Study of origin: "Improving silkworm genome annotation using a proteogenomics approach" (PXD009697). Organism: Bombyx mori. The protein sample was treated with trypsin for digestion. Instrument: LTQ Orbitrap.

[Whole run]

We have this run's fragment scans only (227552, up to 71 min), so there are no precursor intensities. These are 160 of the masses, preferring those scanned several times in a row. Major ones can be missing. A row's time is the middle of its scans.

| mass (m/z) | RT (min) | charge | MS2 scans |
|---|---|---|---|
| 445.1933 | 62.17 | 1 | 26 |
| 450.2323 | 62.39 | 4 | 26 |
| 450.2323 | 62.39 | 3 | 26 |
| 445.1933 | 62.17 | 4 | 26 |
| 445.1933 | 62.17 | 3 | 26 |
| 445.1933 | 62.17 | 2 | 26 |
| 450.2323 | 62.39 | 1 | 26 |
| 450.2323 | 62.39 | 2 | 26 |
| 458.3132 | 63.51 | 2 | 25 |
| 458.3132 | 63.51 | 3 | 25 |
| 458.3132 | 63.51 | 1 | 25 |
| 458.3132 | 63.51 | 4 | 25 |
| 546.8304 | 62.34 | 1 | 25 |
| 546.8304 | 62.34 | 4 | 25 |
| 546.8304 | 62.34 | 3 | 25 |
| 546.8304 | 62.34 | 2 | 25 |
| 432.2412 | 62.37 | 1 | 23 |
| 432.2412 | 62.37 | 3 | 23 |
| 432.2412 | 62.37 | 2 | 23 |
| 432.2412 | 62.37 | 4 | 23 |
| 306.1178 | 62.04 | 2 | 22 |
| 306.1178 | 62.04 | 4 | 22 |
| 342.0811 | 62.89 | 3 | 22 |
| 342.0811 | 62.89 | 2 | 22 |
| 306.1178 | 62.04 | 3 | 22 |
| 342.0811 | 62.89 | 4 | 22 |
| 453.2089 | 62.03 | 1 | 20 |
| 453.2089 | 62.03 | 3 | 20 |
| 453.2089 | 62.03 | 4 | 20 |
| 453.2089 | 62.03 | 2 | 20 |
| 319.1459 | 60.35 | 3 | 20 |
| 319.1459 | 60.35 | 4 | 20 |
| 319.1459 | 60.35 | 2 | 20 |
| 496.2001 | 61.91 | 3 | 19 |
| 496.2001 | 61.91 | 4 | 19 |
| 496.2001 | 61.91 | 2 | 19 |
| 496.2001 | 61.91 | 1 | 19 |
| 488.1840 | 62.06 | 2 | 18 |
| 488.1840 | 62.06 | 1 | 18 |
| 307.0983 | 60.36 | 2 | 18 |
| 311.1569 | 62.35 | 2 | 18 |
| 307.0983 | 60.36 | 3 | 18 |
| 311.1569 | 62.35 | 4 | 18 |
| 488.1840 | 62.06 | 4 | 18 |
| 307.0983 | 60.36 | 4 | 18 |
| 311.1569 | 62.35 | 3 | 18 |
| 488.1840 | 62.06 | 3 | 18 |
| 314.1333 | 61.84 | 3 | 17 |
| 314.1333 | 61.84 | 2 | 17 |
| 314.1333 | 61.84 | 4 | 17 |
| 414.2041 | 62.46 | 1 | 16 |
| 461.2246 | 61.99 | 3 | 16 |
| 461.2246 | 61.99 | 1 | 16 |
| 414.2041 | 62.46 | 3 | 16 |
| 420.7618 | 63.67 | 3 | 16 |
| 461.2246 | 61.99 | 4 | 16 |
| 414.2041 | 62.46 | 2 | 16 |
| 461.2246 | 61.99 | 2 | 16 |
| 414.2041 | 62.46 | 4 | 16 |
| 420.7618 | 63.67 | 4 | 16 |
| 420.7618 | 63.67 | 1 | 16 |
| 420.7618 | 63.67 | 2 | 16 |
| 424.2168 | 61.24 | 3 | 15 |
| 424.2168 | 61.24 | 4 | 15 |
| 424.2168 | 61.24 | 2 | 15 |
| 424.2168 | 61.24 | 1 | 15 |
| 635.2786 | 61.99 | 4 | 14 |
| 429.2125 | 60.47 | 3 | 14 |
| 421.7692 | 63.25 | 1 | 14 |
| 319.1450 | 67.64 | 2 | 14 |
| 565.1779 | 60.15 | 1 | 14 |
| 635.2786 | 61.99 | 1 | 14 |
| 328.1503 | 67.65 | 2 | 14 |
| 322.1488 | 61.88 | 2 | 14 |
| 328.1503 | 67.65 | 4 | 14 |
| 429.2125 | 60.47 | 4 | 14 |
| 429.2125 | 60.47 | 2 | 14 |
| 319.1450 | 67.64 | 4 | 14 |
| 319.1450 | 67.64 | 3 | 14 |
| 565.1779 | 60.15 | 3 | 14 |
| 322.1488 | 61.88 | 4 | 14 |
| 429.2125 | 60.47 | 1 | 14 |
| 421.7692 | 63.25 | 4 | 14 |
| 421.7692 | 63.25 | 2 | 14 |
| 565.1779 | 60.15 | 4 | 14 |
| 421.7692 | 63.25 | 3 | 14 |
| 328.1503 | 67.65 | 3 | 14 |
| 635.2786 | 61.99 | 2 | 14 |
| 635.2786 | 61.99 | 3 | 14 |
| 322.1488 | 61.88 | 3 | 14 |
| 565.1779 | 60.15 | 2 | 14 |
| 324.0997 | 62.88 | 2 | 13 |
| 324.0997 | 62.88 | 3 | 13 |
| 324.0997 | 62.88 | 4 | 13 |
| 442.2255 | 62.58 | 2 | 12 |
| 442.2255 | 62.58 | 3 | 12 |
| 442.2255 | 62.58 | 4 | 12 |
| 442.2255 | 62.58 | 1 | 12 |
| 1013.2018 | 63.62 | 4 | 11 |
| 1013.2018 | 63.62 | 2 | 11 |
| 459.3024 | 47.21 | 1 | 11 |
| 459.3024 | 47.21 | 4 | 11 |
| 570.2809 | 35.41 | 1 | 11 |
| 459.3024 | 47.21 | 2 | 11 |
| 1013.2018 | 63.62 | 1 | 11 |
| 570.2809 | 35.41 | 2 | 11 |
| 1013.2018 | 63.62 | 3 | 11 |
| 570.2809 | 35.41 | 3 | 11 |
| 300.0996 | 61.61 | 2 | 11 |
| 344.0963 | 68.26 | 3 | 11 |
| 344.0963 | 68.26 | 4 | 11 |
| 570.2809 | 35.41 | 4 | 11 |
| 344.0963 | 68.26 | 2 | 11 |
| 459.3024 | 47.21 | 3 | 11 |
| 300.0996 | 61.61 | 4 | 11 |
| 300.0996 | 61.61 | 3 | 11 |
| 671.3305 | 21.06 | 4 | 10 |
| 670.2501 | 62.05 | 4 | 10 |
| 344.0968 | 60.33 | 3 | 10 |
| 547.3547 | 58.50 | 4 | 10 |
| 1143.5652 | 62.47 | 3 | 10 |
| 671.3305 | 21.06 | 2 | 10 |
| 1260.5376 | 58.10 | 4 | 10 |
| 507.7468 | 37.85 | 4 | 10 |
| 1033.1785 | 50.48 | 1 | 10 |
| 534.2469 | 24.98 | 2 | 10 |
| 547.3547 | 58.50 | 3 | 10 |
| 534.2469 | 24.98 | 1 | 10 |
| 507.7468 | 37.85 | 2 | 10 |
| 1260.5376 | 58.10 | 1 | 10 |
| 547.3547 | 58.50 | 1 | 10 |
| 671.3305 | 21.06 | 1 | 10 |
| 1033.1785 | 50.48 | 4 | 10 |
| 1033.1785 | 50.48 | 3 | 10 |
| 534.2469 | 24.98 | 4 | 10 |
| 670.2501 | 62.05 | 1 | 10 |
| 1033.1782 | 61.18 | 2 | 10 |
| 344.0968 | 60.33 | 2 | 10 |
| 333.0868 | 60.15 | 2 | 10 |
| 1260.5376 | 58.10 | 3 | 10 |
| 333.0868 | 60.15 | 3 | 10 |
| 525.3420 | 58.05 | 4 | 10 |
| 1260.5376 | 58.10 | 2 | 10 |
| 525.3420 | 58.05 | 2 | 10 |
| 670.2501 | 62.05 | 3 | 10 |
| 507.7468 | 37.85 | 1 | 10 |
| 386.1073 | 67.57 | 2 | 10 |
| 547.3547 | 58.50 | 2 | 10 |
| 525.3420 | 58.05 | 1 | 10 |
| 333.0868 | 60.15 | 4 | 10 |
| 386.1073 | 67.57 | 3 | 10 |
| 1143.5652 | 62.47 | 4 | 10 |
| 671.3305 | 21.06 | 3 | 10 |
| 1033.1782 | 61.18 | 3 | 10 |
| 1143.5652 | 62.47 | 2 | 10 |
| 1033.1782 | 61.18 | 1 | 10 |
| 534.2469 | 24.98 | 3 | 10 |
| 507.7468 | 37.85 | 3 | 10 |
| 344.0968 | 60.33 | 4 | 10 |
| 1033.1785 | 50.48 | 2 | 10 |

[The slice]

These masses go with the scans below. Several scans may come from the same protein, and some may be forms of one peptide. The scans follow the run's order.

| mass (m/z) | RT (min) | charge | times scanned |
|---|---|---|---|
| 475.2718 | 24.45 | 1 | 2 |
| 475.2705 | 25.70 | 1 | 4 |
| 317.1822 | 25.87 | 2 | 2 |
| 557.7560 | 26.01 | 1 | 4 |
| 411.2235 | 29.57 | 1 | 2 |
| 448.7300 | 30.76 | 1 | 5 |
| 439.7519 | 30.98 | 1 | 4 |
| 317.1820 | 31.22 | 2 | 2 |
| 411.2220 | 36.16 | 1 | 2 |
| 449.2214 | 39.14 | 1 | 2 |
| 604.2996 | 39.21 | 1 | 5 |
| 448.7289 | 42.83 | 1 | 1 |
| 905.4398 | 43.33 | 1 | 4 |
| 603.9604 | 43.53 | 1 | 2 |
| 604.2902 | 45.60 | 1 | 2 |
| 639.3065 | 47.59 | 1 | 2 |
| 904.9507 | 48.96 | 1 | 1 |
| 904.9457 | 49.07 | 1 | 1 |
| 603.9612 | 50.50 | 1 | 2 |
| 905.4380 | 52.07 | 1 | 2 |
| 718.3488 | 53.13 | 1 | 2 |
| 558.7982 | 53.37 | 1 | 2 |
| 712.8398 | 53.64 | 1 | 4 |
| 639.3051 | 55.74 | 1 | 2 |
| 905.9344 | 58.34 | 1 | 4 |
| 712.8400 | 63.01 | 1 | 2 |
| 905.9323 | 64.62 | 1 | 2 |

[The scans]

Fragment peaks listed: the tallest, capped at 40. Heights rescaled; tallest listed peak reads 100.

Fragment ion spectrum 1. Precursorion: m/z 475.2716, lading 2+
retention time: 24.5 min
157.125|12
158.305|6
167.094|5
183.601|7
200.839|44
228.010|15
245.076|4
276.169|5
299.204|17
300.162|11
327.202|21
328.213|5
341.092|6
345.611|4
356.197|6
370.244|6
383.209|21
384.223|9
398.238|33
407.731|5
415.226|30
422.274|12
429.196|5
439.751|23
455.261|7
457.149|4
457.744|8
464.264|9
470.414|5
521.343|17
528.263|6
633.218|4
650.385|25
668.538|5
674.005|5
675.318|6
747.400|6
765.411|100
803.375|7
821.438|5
Assigned peaks:
y3+ +FKK 422.274
y4+ +V 521.343
y5+ +E 650.385
y6+ +D 765.411
y6++ 383.209
y7++ +L 439.751
b4+ 429.196
b5+ +V 528.263
y6-H2O+ 747.400
int. DE 245.076
int. FK 276.169
Peptide call: ALDEVFKK
P(correct): 99%

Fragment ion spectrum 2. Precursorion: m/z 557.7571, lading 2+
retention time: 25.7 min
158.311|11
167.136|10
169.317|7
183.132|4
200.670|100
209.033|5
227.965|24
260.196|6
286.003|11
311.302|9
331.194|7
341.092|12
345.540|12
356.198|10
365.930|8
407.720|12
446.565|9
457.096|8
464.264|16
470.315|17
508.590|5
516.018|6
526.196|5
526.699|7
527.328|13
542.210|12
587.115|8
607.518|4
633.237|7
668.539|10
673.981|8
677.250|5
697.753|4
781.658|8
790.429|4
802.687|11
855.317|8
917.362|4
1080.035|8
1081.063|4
Assigned peaks:
y2+ +LK 260.196
y7+ 790.429
b7+ 855.317
Peptide call: YC[+58.0055]DKSAQ[+0.9840]LK
P(correct): 25%

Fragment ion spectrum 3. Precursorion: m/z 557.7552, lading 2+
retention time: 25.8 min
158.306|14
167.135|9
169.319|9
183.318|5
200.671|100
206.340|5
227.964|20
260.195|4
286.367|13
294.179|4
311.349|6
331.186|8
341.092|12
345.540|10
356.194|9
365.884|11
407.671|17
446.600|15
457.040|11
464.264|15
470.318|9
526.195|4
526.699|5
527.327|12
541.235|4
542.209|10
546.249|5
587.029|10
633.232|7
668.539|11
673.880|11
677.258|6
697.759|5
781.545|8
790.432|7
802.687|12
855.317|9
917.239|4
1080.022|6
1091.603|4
Assigned peaks: no ion series assigned
Peptide call: none found

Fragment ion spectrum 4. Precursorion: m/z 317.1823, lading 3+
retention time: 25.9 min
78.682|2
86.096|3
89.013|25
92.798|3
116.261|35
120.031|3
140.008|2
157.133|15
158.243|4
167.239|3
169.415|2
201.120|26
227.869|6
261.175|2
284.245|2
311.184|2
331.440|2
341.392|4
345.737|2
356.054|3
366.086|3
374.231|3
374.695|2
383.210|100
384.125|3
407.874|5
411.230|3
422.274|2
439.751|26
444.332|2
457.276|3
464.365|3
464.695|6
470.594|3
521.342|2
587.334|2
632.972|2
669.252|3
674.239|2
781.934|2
Same neutral mass as scan 1, in a different charge state. Shared peaks include that scan's y3+, y4+, y6++ and y7++.
Assigned peaks:
y3+ +FKK 422.274
y4+ +V 521.342
y4++ 261.175
y6++ +DE 383.210
y7++ +L 439.751
y6-NH3++ 374.695
a2+ 157.133
imm. L/I 86.096
Peptide call: ALDEVFKK
P(correct): 75%

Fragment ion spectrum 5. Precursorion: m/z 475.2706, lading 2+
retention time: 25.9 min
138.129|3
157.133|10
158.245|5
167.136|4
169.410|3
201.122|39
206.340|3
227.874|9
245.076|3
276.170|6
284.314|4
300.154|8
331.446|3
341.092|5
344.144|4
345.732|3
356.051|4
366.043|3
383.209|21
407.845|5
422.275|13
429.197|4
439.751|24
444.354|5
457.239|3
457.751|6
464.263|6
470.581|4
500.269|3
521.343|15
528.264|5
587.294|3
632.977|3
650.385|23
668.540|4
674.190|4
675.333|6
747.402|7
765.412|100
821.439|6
Same precursor as scan 1. Recurring here: scan 1's b4+, b5+, y3+, y4+, y5+, y6+, y6++ and y7++.
Assigned peaks:
y3+ +FKK 422.275
y4+ +V 521.343
y5+ +E 650.385
y6+ +D 765.412
y6++ 383.209
y7++ +L 439.751
b3+ +ALD 300.154
b4+ +E 429.197
b5+ +V 528.264
b6+ +F 675.333
y6-H2O+ 747.402
a2+ 157.133
a5+ 500.269
int. DE 245.076
int. FK 276.170
int. DEV 344.144
Peptide call: ALDEVFKK
P(correct): 99%

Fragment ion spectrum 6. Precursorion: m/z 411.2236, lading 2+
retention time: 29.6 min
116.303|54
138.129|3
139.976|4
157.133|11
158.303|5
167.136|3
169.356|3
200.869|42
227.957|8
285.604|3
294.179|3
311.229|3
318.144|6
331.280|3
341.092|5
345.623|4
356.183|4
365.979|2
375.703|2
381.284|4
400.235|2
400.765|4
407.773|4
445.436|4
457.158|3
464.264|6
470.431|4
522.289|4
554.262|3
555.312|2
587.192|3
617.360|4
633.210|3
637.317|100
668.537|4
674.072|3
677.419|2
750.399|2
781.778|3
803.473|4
Relative to scan 5, this peptide measures about 128.09 Da lighter. Moved by the same mass, divided by the ion's charge: that scan's y3+ to 294.179 (y2+ here), y5+ to 522.289 (y4+ here), y6+ to 637.317 (y5+ here), y7++ to 375.703 (y6++ here).
Assigned peaks:
y2+ +FK 294.179
y4+ +EV 522.289
y5+ +D 637.317
y6+ +L 750.399
y6++ 375.703
a2+ 157.133
Peptide call: ALDEVFK
P(correct): 90%

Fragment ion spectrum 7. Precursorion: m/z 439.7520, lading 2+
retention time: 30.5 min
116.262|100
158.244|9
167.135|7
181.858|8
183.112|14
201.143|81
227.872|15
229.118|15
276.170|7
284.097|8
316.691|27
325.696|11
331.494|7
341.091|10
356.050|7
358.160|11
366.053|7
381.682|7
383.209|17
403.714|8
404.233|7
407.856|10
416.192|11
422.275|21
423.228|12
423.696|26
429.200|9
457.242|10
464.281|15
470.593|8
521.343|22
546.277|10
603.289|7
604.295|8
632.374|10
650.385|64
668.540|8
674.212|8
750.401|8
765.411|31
Against scan 5, this peptide measures about 71.04 Da lighter. Recurring here: that scan's y3+, y4+, y5+, y6+ and y6++. Shifted by that mass: scan 5's b3+ to 229.118 (b2+ here), b4+ to 358.160 (b3+ here), b6+ to 604.295 (b5+ here).
Assigned peaks:
y3+ +FKK 422.275
y4+ +V 521.343
y5+ +E 650.385
y5++ 325.696
y6+ +D 765.411
y6++ 383.209
b2+ +LD 229.118
b3+ +E 358.160
b5+ +VF 604.295
y5-H2O+ 632.374
y5-H2O++ 316.691
Peptide call: LDEVFKK
P(correct): 95%

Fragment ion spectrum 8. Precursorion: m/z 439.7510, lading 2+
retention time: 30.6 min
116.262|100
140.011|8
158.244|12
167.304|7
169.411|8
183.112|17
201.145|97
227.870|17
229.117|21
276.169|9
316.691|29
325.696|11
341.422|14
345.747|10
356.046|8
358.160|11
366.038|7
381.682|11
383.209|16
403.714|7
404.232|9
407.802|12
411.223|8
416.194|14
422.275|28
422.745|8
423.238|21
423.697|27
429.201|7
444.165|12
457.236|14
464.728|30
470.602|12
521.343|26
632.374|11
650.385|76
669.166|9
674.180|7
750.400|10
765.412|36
The same precursor as scan 7 and at about the same time. Shared peaks include that scan's b2+, b3+, y3+, y4+, y5+, y5++, y6+ and y6++.
Assigned peaks:
y3+ +FKK 422.275
y4+ +V 521.343
y5+ +E 650.385
y5++ 325.696
y6+ +D 765.412
y6++ 383.209
b2+ +LD 229.117
b3+ +E 358.160
y5-H2O+ 632.374
y5-H2O++ 316.691
Peptide call: LDEVFKK
P(correct): 90%

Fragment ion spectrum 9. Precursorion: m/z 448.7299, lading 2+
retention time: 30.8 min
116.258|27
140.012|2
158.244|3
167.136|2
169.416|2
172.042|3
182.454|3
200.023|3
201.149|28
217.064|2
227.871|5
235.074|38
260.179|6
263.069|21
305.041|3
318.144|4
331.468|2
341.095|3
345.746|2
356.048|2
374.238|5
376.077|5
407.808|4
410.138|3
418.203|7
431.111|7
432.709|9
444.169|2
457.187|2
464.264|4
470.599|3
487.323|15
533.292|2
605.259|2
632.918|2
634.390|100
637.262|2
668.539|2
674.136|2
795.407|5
Assigned peaks:
y3+ +NLK 374.238
y4+ +L 487.323
y5+ +F 634.390
y6+ +C[+58.0055] 795.407
b2+ +TC[+58.0055] 263.069
b3+ +F 410.138
b5+ +LN 637.262
a2+ 235.074
Peptide call: TC[+58.0055]FLNLK
P(correct): 90%

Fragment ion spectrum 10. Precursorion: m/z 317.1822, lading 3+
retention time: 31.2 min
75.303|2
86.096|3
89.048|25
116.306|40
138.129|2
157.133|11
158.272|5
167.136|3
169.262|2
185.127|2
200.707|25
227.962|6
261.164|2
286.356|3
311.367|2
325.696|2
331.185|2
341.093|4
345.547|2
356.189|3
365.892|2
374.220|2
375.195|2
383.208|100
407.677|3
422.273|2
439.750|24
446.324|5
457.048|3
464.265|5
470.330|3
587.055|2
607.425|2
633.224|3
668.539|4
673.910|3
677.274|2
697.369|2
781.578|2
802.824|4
Same neutral mass as scan 5, in a different charge state, but 5 min later. Recurring here: that scan's y3+, y6++ and y7++.
Assigned peaks:
y3+ +FKK 422.273
y5++ +EV 325.696
y6++ +D 383.208
y7++ +L 439.750
b2+ +AL 185.127
a2+ 157.133
imm. L/I 86.096
Peptide call: ALDEVFKK
P(correct): 75%

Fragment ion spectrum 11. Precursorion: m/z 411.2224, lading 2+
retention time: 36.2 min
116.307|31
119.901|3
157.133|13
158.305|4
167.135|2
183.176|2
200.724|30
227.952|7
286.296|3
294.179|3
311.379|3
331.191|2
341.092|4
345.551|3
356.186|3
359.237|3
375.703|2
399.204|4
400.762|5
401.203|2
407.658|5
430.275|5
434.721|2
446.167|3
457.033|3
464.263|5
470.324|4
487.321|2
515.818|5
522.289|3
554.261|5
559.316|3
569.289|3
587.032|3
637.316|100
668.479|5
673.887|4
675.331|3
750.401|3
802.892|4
Same precursor as scan 6, but 7 min later. The peaks in common include that scan's y2+, y4+, y5+, y6+ and y6++.
Assigned peaks:
y2+ +FK 294.179
y4+ +EV 522.289
y5+ +D 637.316
y6+ +L 750.401
y6++ 375.703
b6+ 675.331
a2+ 157.133
Peptide call: ALDEVFK
P(correct): 98%

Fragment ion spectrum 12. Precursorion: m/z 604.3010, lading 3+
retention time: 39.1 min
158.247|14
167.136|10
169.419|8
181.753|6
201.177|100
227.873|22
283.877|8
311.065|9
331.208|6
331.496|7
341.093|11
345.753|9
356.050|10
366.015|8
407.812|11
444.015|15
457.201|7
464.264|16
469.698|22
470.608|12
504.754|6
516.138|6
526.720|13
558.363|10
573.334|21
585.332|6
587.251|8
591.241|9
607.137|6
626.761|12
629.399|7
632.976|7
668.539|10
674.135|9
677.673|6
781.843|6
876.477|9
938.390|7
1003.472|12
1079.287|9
Assigned peaks:
y7+ 938.390
y7++ 469.698
y9++ +GG 526.720
y10++ +E 591.241
y11++ +A 626.761
b5+ 558.363
b6+ +A 629.399
Peptide call: IALFIAEGGPEC[+58.0055]FQQ[+0.9840]K as its M+1 isotope
P(correct): 20%
Next best: IALFIAEGGPEC[+58.0055]FQ[+0.9840]QK as its M+1 isotope (10%)

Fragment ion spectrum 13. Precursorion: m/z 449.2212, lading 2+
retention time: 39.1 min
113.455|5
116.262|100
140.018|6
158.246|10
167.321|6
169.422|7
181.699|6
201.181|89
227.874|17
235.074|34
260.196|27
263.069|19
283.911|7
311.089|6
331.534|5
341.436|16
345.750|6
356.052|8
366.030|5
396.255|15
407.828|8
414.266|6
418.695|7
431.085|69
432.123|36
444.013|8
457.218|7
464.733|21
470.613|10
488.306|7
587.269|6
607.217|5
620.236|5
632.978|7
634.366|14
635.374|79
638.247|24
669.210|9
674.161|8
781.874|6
Assigned peaks: no ion series assigned
Peptide call: no reliable match

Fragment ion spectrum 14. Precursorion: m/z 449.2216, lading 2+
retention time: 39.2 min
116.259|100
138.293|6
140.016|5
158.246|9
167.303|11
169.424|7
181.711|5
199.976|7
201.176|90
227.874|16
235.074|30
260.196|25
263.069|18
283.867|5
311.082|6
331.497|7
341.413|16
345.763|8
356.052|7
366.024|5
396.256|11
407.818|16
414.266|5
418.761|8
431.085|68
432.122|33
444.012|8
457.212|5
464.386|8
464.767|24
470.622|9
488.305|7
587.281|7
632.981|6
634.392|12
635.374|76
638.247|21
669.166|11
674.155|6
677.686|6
Assigned peaks: no ion series assigned
Peptide call: no peptide assigned

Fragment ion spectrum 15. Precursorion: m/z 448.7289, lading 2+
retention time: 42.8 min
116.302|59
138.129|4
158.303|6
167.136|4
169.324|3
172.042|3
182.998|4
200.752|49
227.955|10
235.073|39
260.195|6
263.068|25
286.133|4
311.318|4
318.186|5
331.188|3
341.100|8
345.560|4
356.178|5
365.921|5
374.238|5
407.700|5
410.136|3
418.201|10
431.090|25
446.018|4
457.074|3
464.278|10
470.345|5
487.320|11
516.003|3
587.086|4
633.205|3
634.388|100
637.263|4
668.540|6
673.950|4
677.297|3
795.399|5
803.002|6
The same precursor as scan 9, but 12 min later. Recurring here: that scan's b2+, b3+, b5+, y3+, y4+, y5+ and y6+.
Assigned peaks:
y2+ +LK 260.195
y3+ +N 374.238
y4+ +L 487.320
y5+ +F 634.388
y6+ +C[+58.0055] 795.399
b2+ +TC[+58.0055] 263.068
b3+ +F 410.136
b5+ +LN 637.263
a2+ 235.073
Peptide call: TC[+58.0055]FLNLK
P(correct): 90%

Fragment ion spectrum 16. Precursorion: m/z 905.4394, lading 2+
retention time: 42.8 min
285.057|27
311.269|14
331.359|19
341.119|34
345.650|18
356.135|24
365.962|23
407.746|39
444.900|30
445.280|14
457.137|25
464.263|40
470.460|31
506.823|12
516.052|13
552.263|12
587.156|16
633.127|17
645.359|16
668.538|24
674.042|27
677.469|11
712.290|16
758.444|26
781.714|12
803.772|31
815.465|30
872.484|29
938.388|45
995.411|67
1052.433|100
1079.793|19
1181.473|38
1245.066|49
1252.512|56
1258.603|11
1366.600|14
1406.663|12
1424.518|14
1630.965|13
Assigned peaks:
y5+ 712.290
y7+ +PE 938.388
y8+ +G 995.411
y9+ +G 1052.433
y10+ +E 1181.473
y11+ +A 1252.512
b4+ 445.280
b7+ +IAE 758.444
b8+ +G 815.465
b9+ +G 872.484
b13+ 1406.663
Peptide call: IALFIAEGGPEC[+58.0055]FQQ[+0.9840]K
P(correct): 50%
Next best: IALFIAEGGPEC[+58.0055]FQ[+0.9840]QK (40%)
The site of the modification is ambiguous.

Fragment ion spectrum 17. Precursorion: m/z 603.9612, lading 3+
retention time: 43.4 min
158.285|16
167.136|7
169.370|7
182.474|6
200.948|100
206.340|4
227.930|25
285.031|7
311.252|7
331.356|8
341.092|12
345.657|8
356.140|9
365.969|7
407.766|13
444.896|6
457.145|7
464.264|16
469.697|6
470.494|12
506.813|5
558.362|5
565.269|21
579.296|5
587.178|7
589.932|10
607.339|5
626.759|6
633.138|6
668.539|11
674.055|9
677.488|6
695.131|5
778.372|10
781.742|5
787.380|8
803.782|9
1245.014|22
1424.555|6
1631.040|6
Assigned peaks: no ion series assigned
Peptide call: unknown

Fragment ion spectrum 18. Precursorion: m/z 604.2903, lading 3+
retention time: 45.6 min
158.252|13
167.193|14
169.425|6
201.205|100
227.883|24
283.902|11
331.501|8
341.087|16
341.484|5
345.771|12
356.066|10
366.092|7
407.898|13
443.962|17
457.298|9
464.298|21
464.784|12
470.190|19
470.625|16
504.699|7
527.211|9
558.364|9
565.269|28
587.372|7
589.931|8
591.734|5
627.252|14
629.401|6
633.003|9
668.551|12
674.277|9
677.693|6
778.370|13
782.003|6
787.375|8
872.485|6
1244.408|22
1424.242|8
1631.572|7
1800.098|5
Assigned peaks: no ion series assigned
Peptide call: unknown

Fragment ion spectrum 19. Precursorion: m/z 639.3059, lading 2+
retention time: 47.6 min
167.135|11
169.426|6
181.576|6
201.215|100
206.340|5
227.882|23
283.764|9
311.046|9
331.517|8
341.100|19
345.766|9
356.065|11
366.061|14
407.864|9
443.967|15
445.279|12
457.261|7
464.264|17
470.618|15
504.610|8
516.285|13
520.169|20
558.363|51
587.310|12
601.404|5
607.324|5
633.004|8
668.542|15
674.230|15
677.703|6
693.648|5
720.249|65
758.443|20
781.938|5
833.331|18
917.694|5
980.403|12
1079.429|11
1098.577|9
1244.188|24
Assigned peaks:
y5+ 520.169
y7+ +AE 720.249
y8+ +I 833.331
y9+ +F 980.403
b4+ 445.279
b5+ +I 558.363
b7+ +AE 758.443
b11+ 1098.577
Peptide call: IALFIAEGGPEC[+58.0055]
P(correct): 65%

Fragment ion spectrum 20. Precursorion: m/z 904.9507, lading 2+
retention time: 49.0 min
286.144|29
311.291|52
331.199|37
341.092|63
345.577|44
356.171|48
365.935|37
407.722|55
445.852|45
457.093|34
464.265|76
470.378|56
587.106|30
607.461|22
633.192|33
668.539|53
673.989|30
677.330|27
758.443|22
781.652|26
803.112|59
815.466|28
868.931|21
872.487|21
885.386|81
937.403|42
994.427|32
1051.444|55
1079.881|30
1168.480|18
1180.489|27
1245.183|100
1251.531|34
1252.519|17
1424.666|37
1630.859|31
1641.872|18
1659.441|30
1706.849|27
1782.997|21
Assigned peaks:
y7+ 937.403
y8+ +G 994.427
y9+ +G 1051.444
y10+ +E 1180.489
y11+ +A 1251.531
b7+ 758.443
b8+ +G 815.466
b9+ +G 872.487
Peptide call: IALFIAEGGPEC[+58.0055]FQQK
P(correct): 90%

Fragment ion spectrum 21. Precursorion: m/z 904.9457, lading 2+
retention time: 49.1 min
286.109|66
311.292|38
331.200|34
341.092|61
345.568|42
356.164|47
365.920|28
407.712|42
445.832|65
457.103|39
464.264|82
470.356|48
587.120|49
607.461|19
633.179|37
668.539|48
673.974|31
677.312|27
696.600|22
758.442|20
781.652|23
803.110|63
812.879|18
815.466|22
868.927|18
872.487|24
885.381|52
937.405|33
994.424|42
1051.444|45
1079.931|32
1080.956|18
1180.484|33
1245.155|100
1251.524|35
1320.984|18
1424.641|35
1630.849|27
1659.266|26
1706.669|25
The same precursor as scan 20 and at about the same time. Shared peaks include that scan's b7+, b8+, b9+, y7+, y8+, y9+, y10+ and y11+.
Assigned peaks:
y7+ 937.405
y8+ +G 994.424
y9+ +G 1051.444
y10+ +E 1180.484
y11+ +A 1251.524
y14++ +LFI 812.879
b7+ 758.442
b8+ +G 815.466
b9+ +G 872.487
Peptide call: IALFIAEGGPEC[+58.0055]FQQK
P(correct): 90%

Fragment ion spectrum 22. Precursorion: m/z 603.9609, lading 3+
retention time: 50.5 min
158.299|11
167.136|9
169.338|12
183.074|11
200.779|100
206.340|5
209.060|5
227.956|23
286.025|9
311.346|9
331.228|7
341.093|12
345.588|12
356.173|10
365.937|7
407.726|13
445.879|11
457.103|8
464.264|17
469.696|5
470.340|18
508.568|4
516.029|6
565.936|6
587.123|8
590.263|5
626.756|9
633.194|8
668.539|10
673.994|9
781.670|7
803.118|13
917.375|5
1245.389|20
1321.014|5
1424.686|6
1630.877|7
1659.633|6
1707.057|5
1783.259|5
Assigned peaks: no ion series assigned
Peptide call: no confident match

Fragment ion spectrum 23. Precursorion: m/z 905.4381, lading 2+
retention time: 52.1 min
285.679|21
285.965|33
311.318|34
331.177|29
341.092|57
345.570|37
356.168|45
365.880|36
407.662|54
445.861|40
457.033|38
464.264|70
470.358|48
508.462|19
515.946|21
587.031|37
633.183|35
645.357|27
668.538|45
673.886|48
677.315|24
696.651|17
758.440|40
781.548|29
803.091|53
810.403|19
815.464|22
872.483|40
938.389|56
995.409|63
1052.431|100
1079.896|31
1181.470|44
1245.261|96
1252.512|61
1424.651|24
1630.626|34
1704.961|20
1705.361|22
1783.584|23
Assigned peaks:
y7+ 938.389
y8+ +G 995.409
y9+ +G 1052.431
y10+ +E 1181.470
y11+ +A 1252.512
b7+ 758.440
b8+ +G 815.464
b9+ +G 872.483
Peptide call: IALFIAEGGPEC[+58.0055]FQQ[+0.9840]K
P(correct): 45%
Next best: IALFIAEGGPEC[+58.0055]FQ[+0.9840]QK (40%)
The site of the modification is ambiguous.

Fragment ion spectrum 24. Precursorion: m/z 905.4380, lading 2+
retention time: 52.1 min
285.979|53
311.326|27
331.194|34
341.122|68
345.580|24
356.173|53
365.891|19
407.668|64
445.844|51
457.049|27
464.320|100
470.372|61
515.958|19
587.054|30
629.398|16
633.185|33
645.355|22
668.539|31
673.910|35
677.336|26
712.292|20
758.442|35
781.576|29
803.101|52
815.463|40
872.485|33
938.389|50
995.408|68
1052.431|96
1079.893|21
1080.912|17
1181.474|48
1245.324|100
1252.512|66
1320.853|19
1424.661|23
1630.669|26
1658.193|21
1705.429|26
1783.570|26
Assigned peaks:
y5+ 712.292
y7+ +PE 938.389
y8+ +G 995.408
y9+ +G 1052.431
y10+ +E 1181.474
y11+ +A 1252.512
b6+ 629.398
b7+ +E 758.442
b8+ +G 815.463
b9+ +G 872.485
Peptide call: IALFIAEGGPEC[+58.0055]FQQ[+0.9840]K
P(correct): 45%
Next best: IALFIAEGGPEC[+58.0055]FQ[+0.9840]QK (40%)
The site of the modification is ambiguous.

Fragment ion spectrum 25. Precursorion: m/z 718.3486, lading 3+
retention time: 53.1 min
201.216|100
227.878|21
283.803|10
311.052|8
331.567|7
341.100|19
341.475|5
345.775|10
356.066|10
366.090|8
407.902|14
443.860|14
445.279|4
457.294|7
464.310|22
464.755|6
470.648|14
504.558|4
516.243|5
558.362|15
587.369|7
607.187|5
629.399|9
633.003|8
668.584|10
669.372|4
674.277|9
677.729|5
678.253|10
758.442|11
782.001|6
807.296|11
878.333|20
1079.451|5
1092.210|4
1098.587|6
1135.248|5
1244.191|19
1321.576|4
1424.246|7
Assigned peaks:
b4+ 445.279
b5+ +I 558.362
b6+ +A 629.399
b7+ +E 758.442
b11+ 1098.587
Peptide call: IALFIAEGGPEC[+58.0055]FQQKTEN
P(correct): 75%

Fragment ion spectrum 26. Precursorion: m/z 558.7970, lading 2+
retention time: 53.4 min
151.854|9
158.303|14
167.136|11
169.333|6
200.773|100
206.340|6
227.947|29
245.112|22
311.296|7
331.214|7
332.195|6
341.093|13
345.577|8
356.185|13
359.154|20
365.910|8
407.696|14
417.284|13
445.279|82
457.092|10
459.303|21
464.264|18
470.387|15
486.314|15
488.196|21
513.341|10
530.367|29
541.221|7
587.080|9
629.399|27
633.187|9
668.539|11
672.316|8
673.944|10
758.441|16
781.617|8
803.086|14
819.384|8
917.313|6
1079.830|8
Against scan 21, the neutral mass is about 692.30 Da lighter. The peaks in common include that scan's b7+. Shifted by that mass: that scan's y7+ to 245.112 (y2+ here), y9+ to 359.154 (y4+ here), y10+ to 488.196 (y5+ here).
Assigned peaks:
y2+ +PE 245.112
y4+ +GG 359.154
y5+ +E 488.196
y7+ +IA 672.316
y8+ +F 819.384
b4+ 445.279
b6+ +IA 629.399
b7+ +E 758.441
y6-H2O+ 541.221
a4+ 417.284
int. ALF 332.195
Peptide call: IALFIAEGGPE
P(correct): 99%

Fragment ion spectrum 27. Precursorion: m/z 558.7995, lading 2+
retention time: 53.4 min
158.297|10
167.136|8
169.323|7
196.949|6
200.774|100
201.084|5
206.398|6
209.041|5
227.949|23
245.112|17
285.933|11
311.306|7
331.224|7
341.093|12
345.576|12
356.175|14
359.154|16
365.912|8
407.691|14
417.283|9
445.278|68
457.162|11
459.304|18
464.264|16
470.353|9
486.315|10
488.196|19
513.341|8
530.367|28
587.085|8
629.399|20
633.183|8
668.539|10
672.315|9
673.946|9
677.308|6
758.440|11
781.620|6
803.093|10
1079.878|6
The same precursor as scan 26 and at about the same time. The peaks in common include scan 26's b4+, b6+, b7+, y2+, y4+, y5+ and y7+.
Assigned peaks:
y2+ +PE 245.112
y4+ +GG 359.154
y5+ +E 488.196
y7+ +IA 672.315
b4+ 445.278
b6+ +IA 629.399
b7+ +E 758.440
a4+ 417.283
Peptide call: IALFIAEGGPE
P(correct): 75%

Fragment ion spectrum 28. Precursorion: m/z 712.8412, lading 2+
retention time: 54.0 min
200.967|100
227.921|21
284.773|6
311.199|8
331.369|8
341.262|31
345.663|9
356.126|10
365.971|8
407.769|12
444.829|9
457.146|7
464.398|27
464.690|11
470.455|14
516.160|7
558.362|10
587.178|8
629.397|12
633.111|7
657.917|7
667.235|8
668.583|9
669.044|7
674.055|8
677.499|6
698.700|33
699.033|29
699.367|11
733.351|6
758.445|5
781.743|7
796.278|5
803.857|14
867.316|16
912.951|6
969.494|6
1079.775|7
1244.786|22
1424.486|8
Relative to scan 21, the neutral mass is about 384.21 Da lighter. Shared peaks include scan 21's b7+. Shifted by that mass: scan 21's y9+ to 667.235 (y6+ here), y10+ to 796.278 (y7+ here), y11+ to 867.316 (y8+ here).
Assigned peaks:
y6+ 667.235
y7+ +E 796.278
y8+ +A 867.316
b5+ 558.362
b6+ +A 629.397
b7+ +E 758.445
Peptide call: IALFIAEGGPEC[+58.0055]F
P(correct): 80%

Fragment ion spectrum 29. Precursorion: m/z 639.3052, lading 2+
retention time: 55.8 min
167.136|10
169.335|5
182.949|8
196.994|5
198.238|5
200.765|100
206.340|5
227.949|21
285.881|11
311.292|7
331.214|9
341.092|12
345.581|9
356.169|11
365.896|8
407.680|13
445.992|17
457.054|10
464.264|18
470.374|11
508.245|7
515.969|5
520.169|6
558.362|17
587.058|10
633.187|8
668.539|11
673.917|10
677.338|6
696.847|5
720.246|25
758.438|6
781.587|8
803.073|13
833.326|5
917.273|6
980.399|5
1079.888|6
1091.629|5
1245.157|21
Relative to scan 21, this peptide measures about 531.28 Da lighter. The peaks in common include scan 21's b7+. Moved by the same mass: that scan's y9+ to 520.169 (y5+ here), y11+ to 720.246 (y7+ here).
Assigned peaks:
y5+ 520.169
y7+ +AE 720.246
y8+ +I 833.326
y9+ +F 980.399
b5+ 558.362
b7+ +AE 758.438
Peptide call: IALFIAEGGPEC[+58.0055]
P(correct): 65%

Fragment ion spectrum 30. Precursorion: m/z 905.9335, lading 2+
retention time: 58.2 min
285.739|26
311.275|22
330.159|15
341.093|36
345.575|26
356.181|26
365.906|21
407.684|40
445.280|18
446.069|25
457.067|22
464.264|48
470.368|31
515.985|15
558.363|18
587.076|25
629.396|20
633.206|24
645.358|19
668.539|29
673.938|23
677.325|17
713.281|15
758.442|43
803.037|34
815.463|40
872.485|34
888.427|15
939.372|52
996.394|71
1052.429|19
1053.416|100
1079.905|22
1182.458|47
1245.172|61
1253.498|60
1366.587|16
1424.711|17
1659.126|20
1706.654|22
Relative to scan 20, the neutral mass is about 1.97 Da heavier. Shared peaks include scan 20's b7+, b8+ and b9+. Moved by the same mass: that scan's y7+ to 939.372, y8+ to 996.394, y9+ to 1053.416, y10+ to 1182.458, y11+ to 1253.498.
Assigned peaks:
y5+ 713.281
y7+ +PE 939.372
y8+ +G 996.394
y9+ +G 1053.416
y10+ +E 1182.458
y11+ +A 1253.498
y12+ +I 1366.587
b4+ 445.280
b5+ +I 558.363
b6+ +A 629.396
b7+ +E 758.442
b8+ +G 815.463
b9+ +G 872.485
Peptide call: IALFIAEGGPEC[+58.0055]FQ[+0.9840]Q[+0.9840]K
P(correct): 85%

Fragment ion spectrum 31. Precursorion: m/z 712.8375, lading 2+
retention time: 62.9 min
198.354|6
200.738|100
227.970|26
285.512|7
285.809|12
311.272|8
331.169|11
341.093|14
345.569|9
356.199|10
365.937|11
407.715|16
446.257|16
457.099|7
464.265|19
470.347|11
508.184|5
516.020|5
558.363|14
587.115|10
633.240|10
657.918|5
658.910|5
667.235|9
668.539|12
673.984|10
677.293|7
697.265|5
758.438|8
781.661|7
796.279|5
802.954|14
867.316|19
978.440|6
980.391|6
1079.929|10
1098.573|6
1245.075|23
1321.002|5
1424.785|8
Compared with scan 21, the neutral mass is about 384.22 Da lighter. Shared peaks include scan 21's b7+. Moved by the same mass: that scan's y9+ to 667.235 (y6+ here), y10+ to 796.279 (y7+ here), y11+ to 867.316 (y8+ here).
Assigned peaks:
y6+ 667.235
y7+ +E 796.279
y8+ +A 867.316
y9+ +I 980.391
b5+ 558.363
b7+ +AE 758.438
b11+ 1098.573
Peptide call: IALFIAEGGPEC[+58.0055]F
P(correct): 85%

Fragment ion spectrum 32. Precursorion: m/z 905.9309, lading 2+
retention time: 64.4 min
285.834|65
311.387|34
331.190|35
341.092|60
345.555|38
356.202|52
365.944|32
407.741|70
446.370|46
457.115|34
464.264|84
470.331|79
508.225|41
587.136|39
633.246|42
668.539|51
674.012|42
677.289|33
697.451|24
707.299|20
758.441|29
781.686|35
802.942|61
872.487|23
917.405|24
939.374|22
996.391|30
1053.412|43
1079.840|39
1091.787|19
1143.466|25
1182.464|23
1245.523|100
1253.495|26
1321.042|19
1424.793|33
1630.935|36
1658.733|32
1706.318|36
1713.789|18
The same precursor as scan 30, but 6 min later. Shared peaks include scan 30's b7+, b9+, y7+, y8+, y9+, y10+ and y11+.
Assigned peaks:
y7+ 939.374
y8+ +G 996.391
y9+ +G 1053.412
y10+ +E 1182.464
y11+ +A 1253.495
b7+ 758.441
b9+ +GG 872.487
Peptide call: IALFIAEGGPEC[+58.0055]FQ[+0.9840]Q[+0.9840]K
P(correct): 80%

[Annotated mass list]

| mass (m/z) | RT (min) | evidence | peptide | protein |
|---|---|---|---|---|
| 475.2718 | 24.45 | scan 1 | ALDEVFKK | 27 kDa glycoprotein (Q8T113) |
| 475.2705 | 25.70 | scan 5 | ALDEVFKK | 27 kDa glycoprotein (Q8T113) |
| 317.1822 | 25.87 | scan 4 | ALDEVFKK (uncertain) | 27 kDa glycoprotein (Q8T113), if the peptide is right |
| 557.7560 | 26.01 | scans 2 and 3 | YC[+58.0055]DKSAQ[+0.9840]LK (only a guess) | 27 kDa glycoprotein (Q8T113), if the peptide is right |
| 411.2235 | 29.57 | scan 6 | ALDEVFK | 27 kDa glycoprotein (Q8T113) |
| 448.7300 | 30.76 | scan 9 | TC[+58.0055]FLNLK | 27 kDa glycoprotein (Q8T113) |
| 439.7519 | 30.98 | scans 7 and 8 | LDEVFKK | 27 kDa glycoprotein (Q8T113) |
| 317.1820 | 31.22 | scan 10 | ALDEVFKK (uncertain) | 27 kDa glycoprotein (Q8T113), if the peptide is right |
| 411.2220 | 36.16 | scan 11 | ALDEVFK | 27 kDa glycoprotein (Q8T113) |
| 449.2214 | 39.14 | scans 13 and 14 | no label | - |
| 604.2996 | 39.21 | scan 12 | IALFIAEGGPEC[+58.0055]FQQ[+0.9840]K as its M+1 isotope (only a guess) | 27 kDa glycoprotein (Q8T113), if the peptide is right |
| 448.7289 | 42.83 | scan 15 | TC[+58.0055]FLNLK | 27 kDa glycoprotein (Q8T113) |
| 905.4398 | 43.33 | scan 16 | IALFIAEGGPEC[+58.0055]FQQ[+0.9840]K (site uncertain) | 27 kDa glycoprotein (Q8T113) |
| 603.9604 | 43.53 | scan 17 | no label | - |
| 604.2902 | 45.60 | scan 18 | no label | - |
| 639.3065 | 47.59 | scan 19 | IALFIAEGGPEC[+58.0055] (uncertain) | 27 kDa glycoprotein (Q8T113), if the peptide is right |
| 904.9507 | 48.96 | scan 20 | IALFIAEGGPEC[+58.0055]FQQK | 27 kDa glycoprotein (Q8T113) |
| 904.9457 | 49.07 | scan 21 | IALFIAEGGPEC[+58.0055]FQQK | 27 kDa glycoprotein (Q8T113) |
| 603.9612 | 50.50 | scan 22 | no label | - |
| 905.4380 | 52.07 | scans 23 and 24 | IALFIAEGGPEC[+58.0055]FQQ[+0.9840]K (site uncertain) | 27 kDa glycoprotein (Q8T113) |
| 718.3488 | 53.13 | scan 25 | IALFIAEGGPEC[+58.0055]FQQKTEN (uncertain) | 27 kDa glycoprotein (Q8T113), if the peptide is right |
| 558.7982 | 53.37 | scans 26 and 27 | IALFIAEGGPE | 27 kDa glycoprotein (Q8T113) |
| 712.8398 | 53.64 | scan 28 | IALFIAEGGPEC[+58.0055]F (uncertain) | 27 kDa glycoprotein (Q8T113), if the peptide is right |
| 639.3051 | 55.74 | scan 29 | IALFIAEGGPEC[+58.0055] (uncertain) | 27 kDa glycoprotein (Q8T113), if the peptide is right |
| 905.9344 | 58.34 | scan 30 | IALFIAEGGPEC[+58.0055]FQ[+0.9840]Q[+0.9840]K | 27 kDa glycoprotein (Q8T113) |
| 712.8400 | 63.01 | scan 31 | IALFIAEGGPEC[+58.0055]F | 27 kDa glycoprotein (Q8T113) |
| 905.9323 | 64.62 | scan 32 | IALFIAEGGPEC[+58.0055]FQ[+0.9840]Q[+0.9840]K (uncertain) | 27 kDa glycoprotein (Q8T113), if the peptide is right |

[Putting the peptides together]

- Scans 1, 5, 6, 7, 8, 9, 11, 15, 16, 20, 21, 23, 24, 26, 30 and 31: 7 peptides of 27 kDa glycoprotein (Q8T113). These scans cover residues 75-82, 135-150 and 156-162 of its 227 residues. Scans 2, 4, 10, 12, 19, 25, 27, 28, 29 and 32 may belong here too.